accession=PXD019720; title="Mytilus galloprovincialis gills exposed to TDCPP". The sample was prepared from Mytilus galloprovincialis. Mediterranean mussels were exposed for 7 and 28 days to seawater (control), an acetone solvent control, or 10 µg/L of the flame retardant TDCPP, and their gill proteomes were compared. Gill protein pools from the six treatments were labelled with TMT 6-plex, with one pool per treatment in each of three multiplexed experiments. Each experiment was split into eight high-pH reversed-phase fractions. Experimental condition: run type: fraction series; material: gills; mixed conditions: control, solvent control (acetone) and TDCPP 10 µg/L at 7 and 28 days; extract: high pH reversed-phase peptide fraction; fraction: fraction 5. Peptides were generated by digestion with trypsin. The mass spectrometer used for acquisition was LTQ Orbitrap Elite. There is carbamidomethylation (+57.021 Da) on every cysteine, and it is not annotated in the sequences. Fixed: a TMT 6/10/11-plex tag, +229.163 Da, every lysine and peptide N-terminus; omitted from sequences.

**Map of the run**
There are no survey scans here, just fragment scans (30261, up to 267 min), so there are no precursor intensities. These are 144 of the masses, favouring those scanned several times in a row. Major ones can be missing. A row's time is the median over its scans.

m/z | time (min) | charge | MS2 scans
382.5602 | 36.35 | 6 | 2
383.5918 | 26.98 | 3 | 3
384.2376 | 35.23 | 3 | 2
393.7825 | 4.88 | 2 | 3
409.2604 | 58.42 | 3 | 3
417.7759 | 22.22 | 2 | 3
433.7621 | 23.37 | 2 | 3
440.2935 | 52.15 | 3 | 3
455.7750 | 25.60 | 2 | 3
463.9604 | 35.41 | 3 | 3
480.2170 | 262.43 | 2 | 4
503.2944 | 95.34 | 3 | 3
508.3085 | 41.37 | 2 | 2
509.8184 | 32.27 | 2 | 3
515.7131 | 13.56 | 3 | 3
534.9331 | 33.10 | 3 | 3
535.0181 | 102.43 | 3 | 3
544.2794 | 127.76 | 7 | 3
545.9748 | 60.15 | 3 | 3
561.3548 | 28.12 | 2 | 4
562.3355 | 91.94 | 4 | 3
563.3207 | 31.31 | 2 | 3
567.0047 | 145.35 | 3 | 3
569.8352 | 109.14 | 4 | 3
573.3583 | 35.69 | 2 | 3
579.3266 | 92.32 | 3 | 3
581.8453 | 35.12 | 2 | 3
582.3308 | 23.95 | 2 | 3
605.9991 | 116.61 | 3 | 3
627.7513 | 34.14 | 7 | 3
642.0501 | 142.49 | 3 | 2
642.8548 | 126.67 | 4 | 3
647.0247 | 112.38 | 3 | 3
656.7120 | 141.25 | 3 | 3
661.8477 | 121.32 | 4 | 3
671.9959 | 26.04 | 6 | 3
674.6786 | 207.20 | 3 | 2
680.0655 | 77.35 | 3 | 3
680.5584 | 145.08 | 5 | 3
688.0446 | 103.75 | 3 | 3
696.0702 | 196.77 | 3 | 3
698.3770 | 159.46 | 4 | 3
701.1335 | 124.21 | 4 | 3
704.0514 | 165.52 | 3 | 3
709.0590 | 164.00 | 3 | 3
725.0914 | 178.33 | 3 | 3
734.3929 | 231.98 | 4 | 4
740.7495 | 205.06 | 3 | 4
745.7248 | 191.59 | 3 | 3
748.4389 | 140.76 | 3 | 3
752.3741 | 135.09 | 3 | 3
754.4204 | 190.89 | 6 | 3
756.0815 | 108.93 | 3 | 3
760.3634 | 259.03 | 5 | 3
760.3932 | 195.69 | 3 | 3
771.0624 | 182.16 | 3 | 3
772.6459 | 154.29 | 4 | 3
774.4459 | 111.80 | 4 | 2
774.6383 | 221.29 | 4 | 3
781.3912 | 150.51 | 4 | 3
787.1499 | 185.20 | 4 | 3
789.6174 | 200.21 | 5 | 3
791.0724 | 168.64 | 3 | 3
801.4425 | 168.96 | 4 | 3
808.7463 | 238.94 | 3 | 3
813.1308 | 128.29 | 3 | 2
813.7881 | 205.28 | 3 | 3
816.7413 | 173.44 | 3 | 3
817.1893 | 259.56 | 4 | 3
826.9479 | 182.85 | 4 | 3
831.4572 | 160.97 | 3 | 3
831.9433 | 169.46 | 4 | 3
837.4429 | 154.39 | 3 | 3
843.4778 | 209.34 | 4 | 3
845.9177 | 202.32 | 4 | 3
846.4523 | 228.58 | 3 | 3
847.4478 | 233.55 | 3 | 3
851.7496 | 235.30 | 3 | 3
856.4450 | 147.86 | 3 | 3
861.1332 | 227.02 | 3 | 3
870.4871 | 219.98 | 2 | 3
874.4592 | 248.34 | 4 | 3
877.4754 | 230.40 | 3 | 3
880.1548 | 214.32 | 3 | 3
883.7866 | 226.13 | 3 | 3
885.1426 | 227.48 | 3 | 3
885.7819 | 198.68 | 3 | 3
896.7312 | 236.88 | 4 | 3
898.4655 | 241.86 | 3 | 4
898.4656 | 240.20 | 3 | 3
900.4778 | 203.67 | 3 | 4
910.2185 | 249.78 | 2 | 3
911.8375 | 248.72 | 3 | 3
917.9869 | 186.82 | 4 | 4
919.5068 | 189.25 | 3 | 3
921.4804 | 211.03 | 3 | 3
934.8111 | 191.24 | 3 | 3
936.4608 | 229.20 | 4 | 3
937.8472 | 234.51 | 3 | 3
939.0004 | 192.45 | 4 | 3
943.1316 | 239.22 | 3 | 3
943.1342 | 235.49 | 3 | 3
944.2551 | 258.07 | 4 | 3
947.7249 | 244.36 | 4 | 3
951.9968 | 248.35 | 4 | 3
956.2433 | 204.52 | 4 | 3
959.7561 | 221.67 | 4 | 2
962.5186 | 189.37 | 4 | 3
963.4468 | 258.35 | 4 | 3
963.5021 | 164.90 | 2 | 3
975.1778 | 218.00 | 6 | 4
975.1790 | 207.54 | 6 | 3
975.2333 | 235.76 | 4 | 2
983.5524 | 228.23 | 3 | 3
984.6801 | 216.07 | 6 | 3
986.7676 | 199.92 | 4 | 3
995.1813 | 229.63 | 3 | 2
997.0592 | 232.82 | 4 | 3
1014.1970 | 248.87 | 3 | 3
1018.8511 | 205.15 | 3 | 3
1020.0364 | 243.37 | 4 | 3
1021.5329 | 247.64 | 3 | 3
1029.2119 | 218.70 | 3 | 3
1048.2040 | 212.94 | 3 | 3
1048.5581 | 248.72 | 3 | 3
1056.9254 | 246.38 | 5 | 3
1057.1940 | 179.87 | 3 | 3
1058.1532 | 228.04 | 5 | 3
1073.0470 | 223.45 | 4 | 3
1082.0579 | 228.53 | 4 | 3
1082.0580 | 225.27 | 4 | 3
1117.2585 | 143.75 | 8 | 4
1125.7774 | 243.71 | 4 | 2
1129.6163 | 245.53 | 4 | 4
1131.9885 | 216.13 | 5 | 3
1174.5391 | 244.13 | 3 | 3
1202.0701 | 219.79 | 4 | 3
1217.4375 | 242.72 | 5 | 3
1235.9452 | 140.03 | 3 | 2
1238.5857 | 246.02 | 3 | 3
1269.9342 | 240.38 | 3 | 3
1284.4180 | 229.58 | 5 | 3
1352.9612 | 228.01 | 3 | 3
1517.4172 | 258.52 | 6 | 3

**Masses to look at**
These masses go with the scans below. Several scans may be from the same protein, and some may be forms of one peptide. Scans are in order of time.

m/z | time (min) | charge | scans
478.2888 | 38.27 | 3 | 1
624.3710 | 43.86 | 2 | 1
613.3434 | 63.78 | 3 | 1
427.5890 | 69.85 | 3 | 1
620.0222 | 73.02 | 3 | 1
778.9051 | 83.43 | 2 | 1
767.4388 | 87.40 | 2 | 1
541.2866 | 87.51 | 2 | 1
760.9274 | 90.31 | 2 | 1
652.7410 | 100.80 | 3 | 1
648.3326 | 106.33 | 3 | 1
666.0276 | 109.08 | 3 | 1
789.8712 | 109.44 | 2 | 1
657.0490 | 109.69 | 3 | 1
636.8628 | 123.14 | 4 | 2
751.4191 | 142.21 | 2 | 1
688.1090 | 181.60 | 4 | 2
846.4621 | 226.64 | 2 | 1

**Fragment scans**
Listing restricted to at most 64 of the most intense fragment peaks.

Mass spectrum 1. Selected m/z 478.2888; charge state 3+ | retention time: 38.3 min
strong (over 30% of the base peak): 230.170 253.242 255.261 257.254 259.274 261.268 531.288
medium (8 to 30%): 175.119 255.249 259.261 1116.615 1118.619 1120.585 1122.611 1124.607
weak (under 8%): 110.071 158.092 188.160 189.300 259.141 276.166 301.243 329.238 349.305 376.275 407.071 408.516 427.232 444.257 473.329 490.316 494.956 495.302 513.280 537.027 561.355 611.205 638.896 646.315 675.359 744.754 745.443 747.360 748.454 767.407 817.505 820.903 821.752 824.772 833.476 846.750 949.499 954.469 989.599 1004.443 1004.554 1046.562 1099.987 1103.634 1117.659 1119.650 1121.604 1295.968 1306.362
Putative peptide: VKTDSPATR
Probability: 90%
Protein: NADH-ubiquinone oxidoreductase 75 kDa subunit, mitochondrial (MGAL_10B061494, A0A8B6H6W6)
Peak annotations:
230.170: intact tag
531.288: y5
175.119: y1
444.257: y4
329.238: b1
158.092: y1-17
427.232: y4-17
301.243: a1
646.315: y6
259.141: y2-17
495.302: b5^2+
747.360: y7
989.599: b5
513.280: y5-18
276.166: y2

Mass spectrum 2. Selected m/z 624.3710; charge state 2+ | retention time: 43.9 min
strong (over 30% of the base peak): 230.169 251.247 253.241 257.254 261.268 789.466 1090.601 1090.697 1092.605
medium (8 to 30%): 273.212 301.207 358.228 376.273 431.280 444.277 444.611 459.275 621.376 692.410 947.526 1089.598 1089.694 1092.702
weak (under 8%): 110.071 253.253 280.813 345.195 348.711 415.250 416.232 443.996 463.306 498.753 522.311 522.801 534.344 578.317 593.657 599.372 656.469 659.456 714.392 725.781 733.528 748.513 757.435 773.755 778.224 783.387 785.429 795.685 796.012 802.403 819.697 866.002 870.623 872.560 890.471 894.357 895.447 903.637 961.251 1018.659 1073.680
Putative peptide: AGTPASASK
Probability: 99%
Protein: MAP7 domain-containing protein 1 (MGAL_10B071997, A0A8B6D1L3)
Peak annotations:
230.169: intact tag
789.466: y6
459.275: b3
431.280: a3
358.228: b2
376.273: y1
621.376: y4
273.212: a1
301.207: b1
947.526: y8
692.410: y5
714.392: b6
463.306: y2
534.344: y3
785.429: b7
757.435: a7

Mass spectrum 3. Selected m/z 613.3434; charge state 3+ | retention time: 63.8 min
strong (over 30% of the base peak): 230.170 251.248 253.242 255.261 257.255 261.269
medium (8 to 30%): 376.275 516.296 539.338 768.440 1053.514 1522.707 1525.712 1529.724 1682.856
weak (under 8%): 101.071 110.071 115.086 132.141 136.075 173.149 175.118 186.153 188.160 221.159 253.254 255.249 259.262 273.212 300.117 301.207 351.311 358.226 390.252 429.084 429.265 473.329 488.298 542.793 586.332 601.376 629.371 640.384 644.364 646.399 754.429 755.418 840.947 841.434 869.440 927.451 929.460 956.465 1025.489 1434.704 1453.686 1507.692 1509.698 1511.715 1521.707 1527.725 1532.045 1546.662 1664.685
Putative peptide: AQSIRPSDNTYK
Probability: 90%
Protein: Calponin-homology (CH) domain-containing protein (MGAL_10B049291, A0A8B6DES3)
Peak annotations:
230.170: intact tag
376.275: y1
516.296: b3
539.338: y2
640.384: y3
754.429: y4
429.265: b2
136.075: imm Y
301.207: b1
273.212: a1
488.298: a3
101.071: imm Q

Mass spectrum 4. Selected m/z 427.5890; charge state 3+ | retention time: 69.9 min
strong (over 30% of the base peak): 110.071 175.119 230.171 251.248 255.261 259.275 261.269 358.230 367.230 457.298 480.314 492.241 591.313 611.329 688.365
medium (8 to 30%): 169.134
Putative peptide: HLLPVETSR
Probability: 99%
Protein: Dynein heavy chain 1, cytosolic (MGAL_10B092103, A0A8B6BSM2)
Peak annotations:
367.230: b1
688.365: y6
480.314: b2
230.171: intact tag
110.071: imm H
175.119: y1
591.313: y5
492.241: y4

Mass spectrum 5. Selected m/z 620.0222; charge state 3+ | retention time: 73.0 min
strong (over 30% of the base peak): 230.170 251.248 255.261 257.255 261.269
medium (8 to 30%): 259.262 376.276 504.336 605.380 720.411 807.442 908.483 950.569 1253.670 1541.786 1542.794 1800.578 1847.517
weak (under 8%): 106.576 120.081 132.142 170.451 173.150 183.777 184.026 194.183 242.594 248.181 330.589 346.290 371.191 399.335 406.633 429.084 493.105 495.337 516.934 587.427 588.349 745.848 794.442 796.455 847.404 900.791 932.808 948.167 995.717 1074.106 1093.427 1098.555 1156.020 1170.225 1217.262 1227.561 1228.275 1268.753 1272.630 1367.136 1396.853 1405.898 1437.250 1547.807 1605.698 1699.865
Putative peptide: KTFDTSDTQK
Probability: 90%
Protein: Dynein heavy chain 1, cytosolic (MGAL_10B092103, A0A8B6BSM2)
Peak annotations:
230.170: intact tag
376.276: y1
605.380: y3
908.483: y6
807.442: y5
1253.670: b7
950.569: b4
720.411: y4
504.336: y2
120.081: imm F
588.349: y3-17
587.427: b1

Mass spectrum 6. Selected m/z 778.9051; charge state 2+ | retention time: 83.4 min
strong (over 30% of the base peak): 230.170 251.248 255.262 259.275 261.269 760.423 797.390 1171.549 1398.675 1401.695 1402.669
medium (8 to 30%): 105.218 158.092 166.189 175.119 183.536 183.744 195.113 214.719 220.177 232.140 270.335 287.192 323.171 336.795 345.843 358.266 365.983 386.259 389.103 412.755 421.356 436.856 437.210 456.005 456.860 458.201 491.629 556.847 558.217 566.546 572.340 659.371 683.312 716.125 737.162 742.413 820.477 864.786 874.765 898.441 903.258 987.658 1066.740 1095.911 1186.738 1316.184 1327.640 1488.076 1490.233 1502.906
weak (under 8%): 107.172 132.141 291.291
Putative peptide: GVWSTPPQNEGR
Probability: 99%
Protein: YTH domain-containing protein 1 (MGAL_10B021696, A0A8B6BS58)
Peak annotations:
797.390: y7
1171.549: y10
230.170: intact tag
760.423: b5
386.259: b2
287.192: b1
659.371: b4
572.340: b3
358.266: a2
232.140: y2
898.441: y8
158.092: y1-17
323.171: int. PPQ
683.312: y6-17
175.119: y1
742.413: b5-18
458.201: y4-17

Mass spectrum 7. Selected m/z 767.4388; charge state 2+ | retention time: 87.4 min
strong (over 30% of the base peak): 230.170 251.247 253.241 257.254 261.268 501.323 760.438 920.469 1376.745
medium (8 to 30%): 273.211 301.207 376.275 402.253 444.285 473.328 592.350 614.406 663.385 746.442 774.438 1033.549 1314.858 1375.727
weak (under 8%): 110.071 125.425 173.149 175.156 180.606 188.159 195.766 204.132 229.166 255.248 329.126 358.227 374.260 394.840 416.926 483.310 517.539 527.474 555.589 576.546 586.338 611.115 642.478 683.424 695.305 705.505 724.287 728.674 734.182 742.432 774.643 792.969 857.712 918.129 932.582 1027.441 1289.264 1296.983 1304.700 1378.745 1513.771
Putative peptide: ATVICPASEK
Probability: 99%
Protein: m7GpppX diphosphatase (MGAL_10B072786, A0A8B6EXJ9)
Peak annotations:
230.170: intact tag
501.323: b3
760.438: y5
920.469: y6
402.253: b2
614.406: b4
774.438: b5
1033.549: y7
376.275: y1
301.207: b1
473.328: a3
746.442: a5
592.350: y3
273.211: a1
663.385: y4
374.260: a2
742.432: y5-18
329.126: int. CPA
483.310: b3-18

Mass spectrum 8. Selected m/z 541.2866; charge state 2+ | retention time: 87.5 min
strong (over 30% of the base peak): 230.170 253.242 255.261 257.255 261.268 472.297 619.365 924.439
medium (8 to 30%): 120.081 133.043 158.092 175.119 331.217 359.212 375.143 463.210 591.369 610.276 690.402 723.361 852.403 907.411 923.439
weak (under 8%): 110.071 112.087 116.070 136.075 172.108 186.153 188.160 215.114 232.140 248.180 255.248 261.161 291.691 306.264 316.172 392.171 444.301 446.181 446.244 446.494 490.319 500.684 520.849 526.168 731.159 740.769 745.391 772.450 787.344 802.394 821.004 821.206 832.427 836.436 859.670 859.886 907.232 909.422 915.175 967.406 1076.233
Putative peptide: ELFACGR
Probability: 99%
Protein: MD-2-related lipid-recognition domain-containing protein (MGAL_10B057999, A0A8B6HSA5)
Peak annotations:
619.365: b3
230.170: intact tag
472.297: b2
690.402: b4
723.361: y6
359.212: b1
175.119: y1
610.276: y5
331.217: a1
591.369: a3
133.043: imm C(cam)
158.092: y1-17
375.143: y3-17
120.081: imm F
463.210: y4
446.181: y4-17
444.301: a2
215.114: y2-17
392.171: y3
112.087: imm R-17
232.140: y2
832.427: b5-18

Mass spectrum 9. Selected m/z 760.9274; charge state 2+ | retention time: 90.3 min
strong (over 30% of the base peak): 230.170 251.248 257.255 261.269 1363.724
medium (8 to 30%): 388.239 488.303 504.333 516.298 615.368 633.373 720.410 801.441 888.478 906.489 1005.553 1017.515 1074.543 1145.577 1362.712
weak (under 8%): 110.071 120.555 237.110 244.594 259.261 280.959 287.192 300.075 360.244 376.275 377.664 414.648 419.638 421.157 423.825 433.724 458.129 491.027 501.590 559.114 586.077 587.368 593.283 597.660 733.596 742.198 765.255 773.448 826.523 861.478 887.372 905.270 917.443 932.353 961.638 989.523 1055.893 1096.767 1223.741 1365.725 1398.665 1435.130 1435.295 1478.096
Putative peptide: GTQVWSEGAK
Probability: 99%
Protein: Tudor domain-containing protein 1/4/6/7 (MGAL_10B076972, A0A8B6FZ94)
Peak annotations:
230.170: intact tag
516.298: b3
720.410: y5
615.368: b4
906.489: y6
1017.515: b7
888.478: b6
1074.543: b8
504.333: y3
1005.553: y7
388.239: b2
801.441: b5
633.373: y4
488.303: a3
1145.577: b9
287.192: b1
587.368: a4
376.275: y1
989.523: a7
773.448: a5
360.244: a2

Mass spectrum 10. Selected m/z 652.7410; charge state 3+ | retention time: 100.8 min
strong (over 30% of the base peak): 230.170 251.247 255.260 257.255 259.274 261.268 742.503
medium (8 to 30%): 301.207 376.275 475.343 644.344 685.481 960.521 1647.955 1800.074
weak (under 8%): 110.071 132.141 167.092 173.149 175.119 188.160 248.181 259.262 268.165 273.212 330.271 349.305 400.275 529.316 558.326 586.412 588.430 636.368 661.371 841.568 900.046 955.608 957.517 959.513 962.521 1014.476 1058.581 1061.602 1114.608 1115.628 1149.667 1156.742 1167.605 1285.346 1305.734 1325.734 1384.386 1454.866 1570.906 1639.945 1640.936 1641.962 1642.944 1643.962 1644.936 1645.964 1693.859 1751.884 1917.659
Putative peptide: AVEDKNVGPLVK
Probability: 99%
Protein: NADH-ubiquinone oxidoreductase 75 kDa subunit, mitochondrial (MGAL_10B061494, A0A8B6H6W6)
Peak annotations:
230.170: intact tag
742.503: y5
376.275: y1
644.344: b4
685.481: y4
301.207: b1
475.343: y2
955.608: y7
841.568: y6
273.212: a1
400.275: b2
558.326: b6^2+
529.316: b3
636.368: b8^2+
588.430: y3

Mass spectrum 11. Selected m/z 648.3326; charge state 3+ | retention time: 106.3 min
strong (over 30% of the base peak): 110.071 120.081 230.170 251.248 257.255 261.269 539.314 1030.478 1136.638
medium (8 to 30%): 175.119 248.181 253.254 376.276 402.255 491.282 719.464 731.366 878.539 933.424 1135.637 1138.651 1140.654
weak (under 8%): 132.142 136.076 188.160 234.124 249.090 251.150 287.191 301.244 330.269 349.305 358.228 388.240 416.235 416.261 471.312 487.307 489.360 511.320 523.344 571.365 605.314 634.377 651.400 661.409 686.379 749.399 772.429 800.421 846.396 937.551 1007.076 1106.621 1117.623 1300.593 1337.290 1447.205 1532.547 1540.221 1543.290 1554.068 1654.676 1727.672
Putative peptide: TAHFNIPSDAEDQLR
Probability: 99%
Protein: Ciliary microtubule inner protein 2C (MGAL_10B076447, A0A8B6CXZ8)
Peak annotations:
230.170: intact tag
110.071: imm H
1030.478: y9
539.314: b3
120.081: imm F
402.255: b2
731.366: y6
933.424: y8
175.119: y1
686.379: b4
416.261: y3
846.396: y7
800.421: b5
511.320: a3
772.429: a5

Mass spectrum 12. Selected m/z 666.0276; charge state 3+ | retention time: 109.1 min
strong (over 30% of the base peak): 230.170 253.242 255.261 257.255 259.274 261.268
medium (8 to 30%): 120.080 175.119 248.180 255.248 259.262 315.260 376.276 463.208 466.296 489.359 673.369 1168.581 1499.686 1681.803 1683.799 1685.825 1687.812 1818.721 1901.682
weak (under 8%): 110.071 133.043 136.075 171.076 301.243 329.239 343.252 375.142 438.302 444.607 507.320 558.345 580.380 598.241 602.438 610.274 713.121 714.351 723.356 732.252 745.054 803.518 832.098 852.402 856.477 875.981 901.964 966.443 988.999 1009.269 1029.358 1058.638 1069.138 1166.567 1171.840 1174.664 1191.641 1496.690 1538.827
Against scan 8, this peptide measures about 914.50 Da heavier. Shared peaks include that scan's y1, y4, y5 and y6.
Putative peptide: ITNDKNELFACGR
Probability: 90%
Protein: MD-2-related lipid-recognition domain-containing protein (MGAL_10B057999, A0A8B6HSA5)
Peak annotations:
230.170: intact tag
673.369: b4
315.260: a1
120.080: imm F
463.208: y4
175.119: y1
852.402: y7
610.274: y5
343.252: b1
133.043: imm C(cam)
966.443: y8
723.356: y6
375.142: y3-17
558.345: b3

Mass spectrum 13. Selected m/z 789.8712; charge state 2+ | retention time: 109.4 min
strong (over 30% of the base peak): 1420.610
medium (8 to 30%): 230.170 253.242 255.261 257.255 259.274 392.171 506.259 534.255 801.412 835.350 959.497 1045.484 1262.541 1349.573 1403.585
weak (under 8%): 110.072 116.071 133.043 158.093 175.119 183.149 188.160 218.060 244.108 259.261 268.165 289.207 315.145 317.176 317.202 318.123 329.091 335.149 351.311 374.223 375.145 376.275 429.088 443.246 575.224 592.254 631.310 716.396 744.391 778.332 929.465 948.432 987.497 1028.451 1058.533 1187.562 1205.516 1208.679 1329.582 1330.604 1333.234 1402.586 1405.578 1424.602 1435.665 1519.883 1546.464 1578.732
Putative peptide: SGCPLGWAEGCR
Probability: 99%
Protein: Apextrin C-terminal domain-containing protein (MGAL_10B087109, A0A8B6ECZ6)
Peak annotations:
1045.484: y9
801.412: b6
534.255: b3
230.170: intact tag
1262.541: y11
506.259: a3
392.171: y3
959.497: a7
835.350: y7
175.119: y1
716.396: a5
744.391: b5
987.497: b7
374.223: b2
317.202: b1
318.123: y2-17
375.145: y3-17
1578.732: prec
1205.516: y10
592.254: y5
289.207: a1
1058.533: b8
1187.562: b9
778.332: y6
268.165: int. PLG
158.093: y1-17
575.224: y5-17
948.432: y8
335.149: y2
631.310: b4
133.043: imm C(cam)
315.145: int. GWA

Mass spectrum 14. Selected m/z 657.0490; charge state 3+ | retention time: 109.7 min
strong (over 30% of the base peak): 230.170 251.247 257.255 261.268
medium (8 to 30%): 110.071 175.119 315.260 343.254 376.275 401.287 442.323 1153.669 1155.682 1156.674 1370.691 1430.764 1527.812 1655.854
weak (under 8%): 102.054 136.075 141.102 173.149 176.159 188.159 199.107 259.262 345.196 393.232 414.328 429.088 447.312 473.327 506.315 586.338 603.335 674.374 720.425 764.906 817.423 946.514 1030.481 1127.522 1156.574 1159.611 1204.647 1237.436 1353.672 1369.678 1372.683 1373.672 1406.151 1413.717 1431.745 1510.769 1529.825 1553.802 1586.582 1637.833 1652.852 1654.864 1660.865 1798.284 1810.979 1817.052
Putative peptide: IVPPEGCNKDILR
Probability: 99%
Protein: Methenyltetrahydrofolate synthase domain-containing protein (MGAL_10B085656, A0A8B6HRA5)
Peak annotations:
230.170: intact tag
343.254: b1
442.323: b2
315.260: a1
175.119: y1
401.287: y3
1430.764: y10
1527.812: y11
414.328: a2
102.054: imm E

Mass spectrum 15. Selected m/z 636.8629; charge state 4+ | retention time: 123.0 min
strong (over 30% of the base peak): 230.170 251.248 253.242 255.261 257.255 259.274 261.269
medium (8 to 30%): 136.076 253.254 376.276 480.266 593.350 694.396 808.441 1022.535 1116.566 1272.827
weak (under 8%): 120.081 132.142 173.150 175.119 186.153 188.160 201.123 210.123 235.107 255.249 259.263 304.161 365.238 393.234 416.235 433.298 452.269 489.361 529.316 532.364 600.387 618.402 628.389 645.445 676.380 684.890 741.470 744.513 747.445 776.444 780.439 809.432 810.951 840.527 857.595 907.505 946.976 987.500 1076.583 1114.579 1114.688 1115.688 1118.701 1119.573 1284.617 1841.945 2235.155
Putative peptide: YSLTNVDFDRKEELK
Probability: 99%
Protein: Ciliary microtubule inner protein 2C (MGAL_10B076447, A0A8B6CXZ8)
Peak annotations:
230.170: intact tag
593.350: b3
480.266: b2
1022.535: b7
808.441: b5
376.276: y1
136.076: imm Y
694.396: b4
120.081: imm F
489.361: y2
747.445: y4
618.402: y3
393.234: b1
676.380: b4-18
365.238: a1
452.269: a2
810.951: y9-17^2+
600.387: y3-18
907.505: b6
Looks chimeric with: ADIVIVGK (2+, m/z 636.92): b2 416.235, y2 433.298, b3 529.316, y3 532.364, b4 628.389, y4 645.445, b5 741.470, y5 744.513

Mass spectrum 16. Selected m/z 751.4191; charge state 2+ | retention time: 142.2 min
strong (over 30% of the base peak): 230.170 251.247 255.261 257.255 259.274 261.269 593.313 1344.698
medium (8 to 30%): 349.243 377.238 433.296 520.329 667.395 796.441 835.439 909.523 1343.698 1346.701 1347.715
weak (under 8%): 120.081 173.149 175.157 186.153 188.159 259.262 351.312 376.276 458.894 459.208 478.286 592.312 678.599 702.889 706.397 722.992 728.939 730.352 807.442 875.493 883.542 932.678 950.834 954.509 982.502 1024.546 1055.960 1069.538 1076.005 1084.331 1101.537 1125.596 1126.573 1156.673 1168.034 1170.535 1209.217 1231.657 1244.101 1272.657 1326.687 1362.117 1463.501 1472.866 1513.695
Putative peptide: FTDIEFSGK
Probability: 99%
Protein: NADH-ubiquinone oxidoreductase 75 kDa subunit, mitochondrial (MGAL_10B061494, A0A8B6H6W6)
Peak annotations:
230.170: intact tag
593.313: b3
835.439: b5
667.395: y4
520.329: y3
909.523: y6
796.441: y5
349.243: a1
377.238: b1
433.296: y2
706.397: b4
1125.596: y8
376.276: y1
982.502: b6
807.442: a5
478.286: b2
1024.546: y7
1069.538: b7
954.509: a6
120.081: imm F
459.208: int. TDIE

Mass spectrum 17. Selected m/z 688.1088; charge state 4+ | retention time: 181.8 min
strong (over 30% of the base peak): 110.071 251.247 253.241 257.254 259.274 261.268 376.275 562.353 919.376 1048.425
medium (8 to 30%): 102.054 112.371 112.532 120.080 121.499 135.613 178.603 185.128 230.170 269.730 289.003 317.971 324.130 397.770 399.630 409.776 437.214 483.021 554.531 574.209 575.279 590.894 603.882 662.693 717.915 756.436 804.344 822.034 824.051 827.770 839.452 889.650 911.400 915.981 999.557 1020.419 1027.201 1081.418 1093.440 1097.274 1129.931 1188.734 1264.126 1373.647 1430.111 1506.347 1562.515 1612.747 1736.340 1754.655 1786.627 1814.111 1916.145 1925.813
Putative peptide: QGCNDDEILAVLGHELGHWK
Probability: 90%
Protein: CAAX prenyl protease (MGAL_10B018540, A0A8B6HNI8)
Peak annotations:
1048.425: b7
919.376: b6
562.353: y2
110.071: imm H
376.275: y1
756.436: y4
324.130: int. GHE
1020.419: a7
102.054: imm E
437.214: int. LGHE
575.279: b3
804.344: b5
230.170: intact tag

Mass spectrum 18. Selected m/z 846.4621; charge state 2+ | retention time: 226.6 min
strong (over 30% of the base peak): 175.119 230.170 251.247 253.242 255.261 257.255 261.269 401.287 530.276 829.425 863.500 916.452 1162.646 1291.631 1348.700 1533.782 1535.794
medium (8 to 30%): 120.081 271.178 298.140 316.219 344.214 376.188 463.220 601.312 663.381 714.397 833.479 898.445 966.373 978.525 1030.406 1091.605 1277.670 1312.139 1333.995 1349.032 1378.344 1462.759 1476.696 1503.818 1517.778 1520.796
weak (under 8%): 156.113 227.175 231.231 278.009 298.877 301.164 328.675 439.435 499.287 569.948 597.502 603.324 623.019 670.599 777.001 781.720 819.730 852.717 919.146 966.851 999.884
Putative peptide: NADALDSLFDLIR
Probability: 99%
Protein: Solute carrier family 1 (Glial high affinity glutamate transporter), member 3 (MGAL_10B075882, A0A8B6GLD9)
Peak annotations:
863.500: y7
1162.646: y10
401.287: y3
916.452: b7
1291.631: b10
829.425: b6
175.119: y1
530.276: b3
1348.700: y12
230.170: intact tag
601.312: b4
1091.605: y9
120.081: imm F
898.445: b7-18
978.525: y8
344.214: b1
316.219: a1
1277.670: y11
714.397: b5
463.220: int. DSLF
376.188: int. LFD
663.381: y5
271.178: y2-17
499.287: y4-17
227.175: int. LI

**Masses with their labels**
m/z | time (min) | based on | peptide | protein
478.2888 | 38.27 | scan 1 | VKTDSPATR | NADH-ubiquinone oxidoreductase 75 kDa subunit, mitochondrial (A0A8B6H6W6)
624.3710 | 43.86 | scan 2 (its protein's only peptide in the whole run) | AGTPASASK | MAP7 domain-containing protein 1 (A0A8B6D1L3) (rests on one peptide)
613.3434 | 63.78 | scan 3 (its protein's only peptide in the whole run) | AQSIRPSDNTYK | Calponin-homology (CH) domain-containing protein (A0A8B6DES3) (rests on one peptide)
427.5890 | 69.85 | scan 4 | HLLPVETSR | Dynein heavy chain 1, cytosolic (A0A8B6BSM2)
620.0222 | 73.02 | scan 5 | KTFDTSDTQK | Dynein heavy chain 1, cytosolic (A0A8B6BSM2)
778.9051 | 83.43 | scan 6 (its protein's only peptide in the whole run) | GVWSTPPQNEGR | YTH domain-containing protein 1 (A0A8B6BS58) (rests on one peptide)
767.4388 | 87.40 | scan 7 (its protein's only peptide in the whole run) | ATVICPASEK | m7GpppX diphosphatase (A0A8B6EXJ9) (rests on one peptide)
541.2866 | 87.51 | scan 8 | ELFACGR | MD-2-related lipid-recognition domain-containing protein (A0A8B6HSA5)
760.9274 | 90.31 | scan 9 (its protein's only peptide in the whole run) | GTQVWSEGAK | Tudor domain-containing protein 1/4/6/7 (A0A8B6FZ94) (rests on one peptide)
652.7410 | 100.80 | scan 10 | AVEDKNVGPLVK | NADH-ubiquinone oxidoreductase 75 kDa subunit, mitochondrial (A0A8B6H6W6)
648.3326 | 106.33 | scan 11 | TAHFNIPSDAEDQLR | Ciliary microtubule inner protein 2C (A0A8B6CXZ8)
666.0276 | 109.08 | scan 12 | ITNDKNELFACGR | MD-2-related lipid-recognition domain-containing protein (A0A8B6HSA5)
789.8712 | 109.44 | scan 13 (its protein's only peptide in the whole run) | SGCPLGWAEGCR | Apextrin C-terminal domain-containing protein (A0A8B6ECZ6) (rests on one peptide)
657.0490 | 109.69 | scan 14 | IVPPEGCNKDILR | Methenyltetrahydrofolate synthase domain-containing protein (A0A8B6HRA5)
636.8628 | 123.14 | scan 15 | YSLTNVDFDRKEELK | Ciliary microtubule inner protein 2C (A0A8B6CXZ8)
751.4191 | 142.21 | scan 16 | FTDIEFSGK | NADH-ubiquinone oxidoreductase 75 kDa subunit, mitochondrial (A0A8B6H6W6)
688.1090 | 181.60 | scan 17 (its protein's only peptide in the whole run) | QGCNDDEILAVLGHELGHWK | CAAX prenyl protease (A0A8B6HNI8) (rests on one peptide)
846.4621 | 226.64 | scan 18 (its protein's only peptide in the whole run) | NADALDSLFDLIR | Solute carrier family 1 (Glial high affinity glutamate transporter), member 3 (A0A8B6GLD9) (rests on one peptide)

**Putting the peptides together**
- Scans 1, 10 and 16: 3 peptides of NADH-ubiquinone oxidoreductase 75 kDa subunit, mitochondrial (MGAL_10B061494, A0A8B6H6W6). These scans cover residues 192-200, 243-251 and 253-264 of its 816 residues.
- Scans 4 and 5: 2 peptides of Dynein heavy chain 1, cytosolic (MGAL_10B092103, A0A8B6BSM2). These scans cover residues 980-989 and 1448-1456 of its 2033 residues.
- Scans 8 and 12: 2 peptides of MD-2-related lipid-recognition domain-containing protein (MGAL_10B057999, A0A8B6HSA5). These scans cover residues 357-369 of its 376 residues.
- Scans 11 and 15: 2 peptides of Ciliary microtubule inner protein 2C (MGAL_10B076447, A0A8B6CXZ8). These scans cover residues 97-111 and 134-148 of its 201 residues.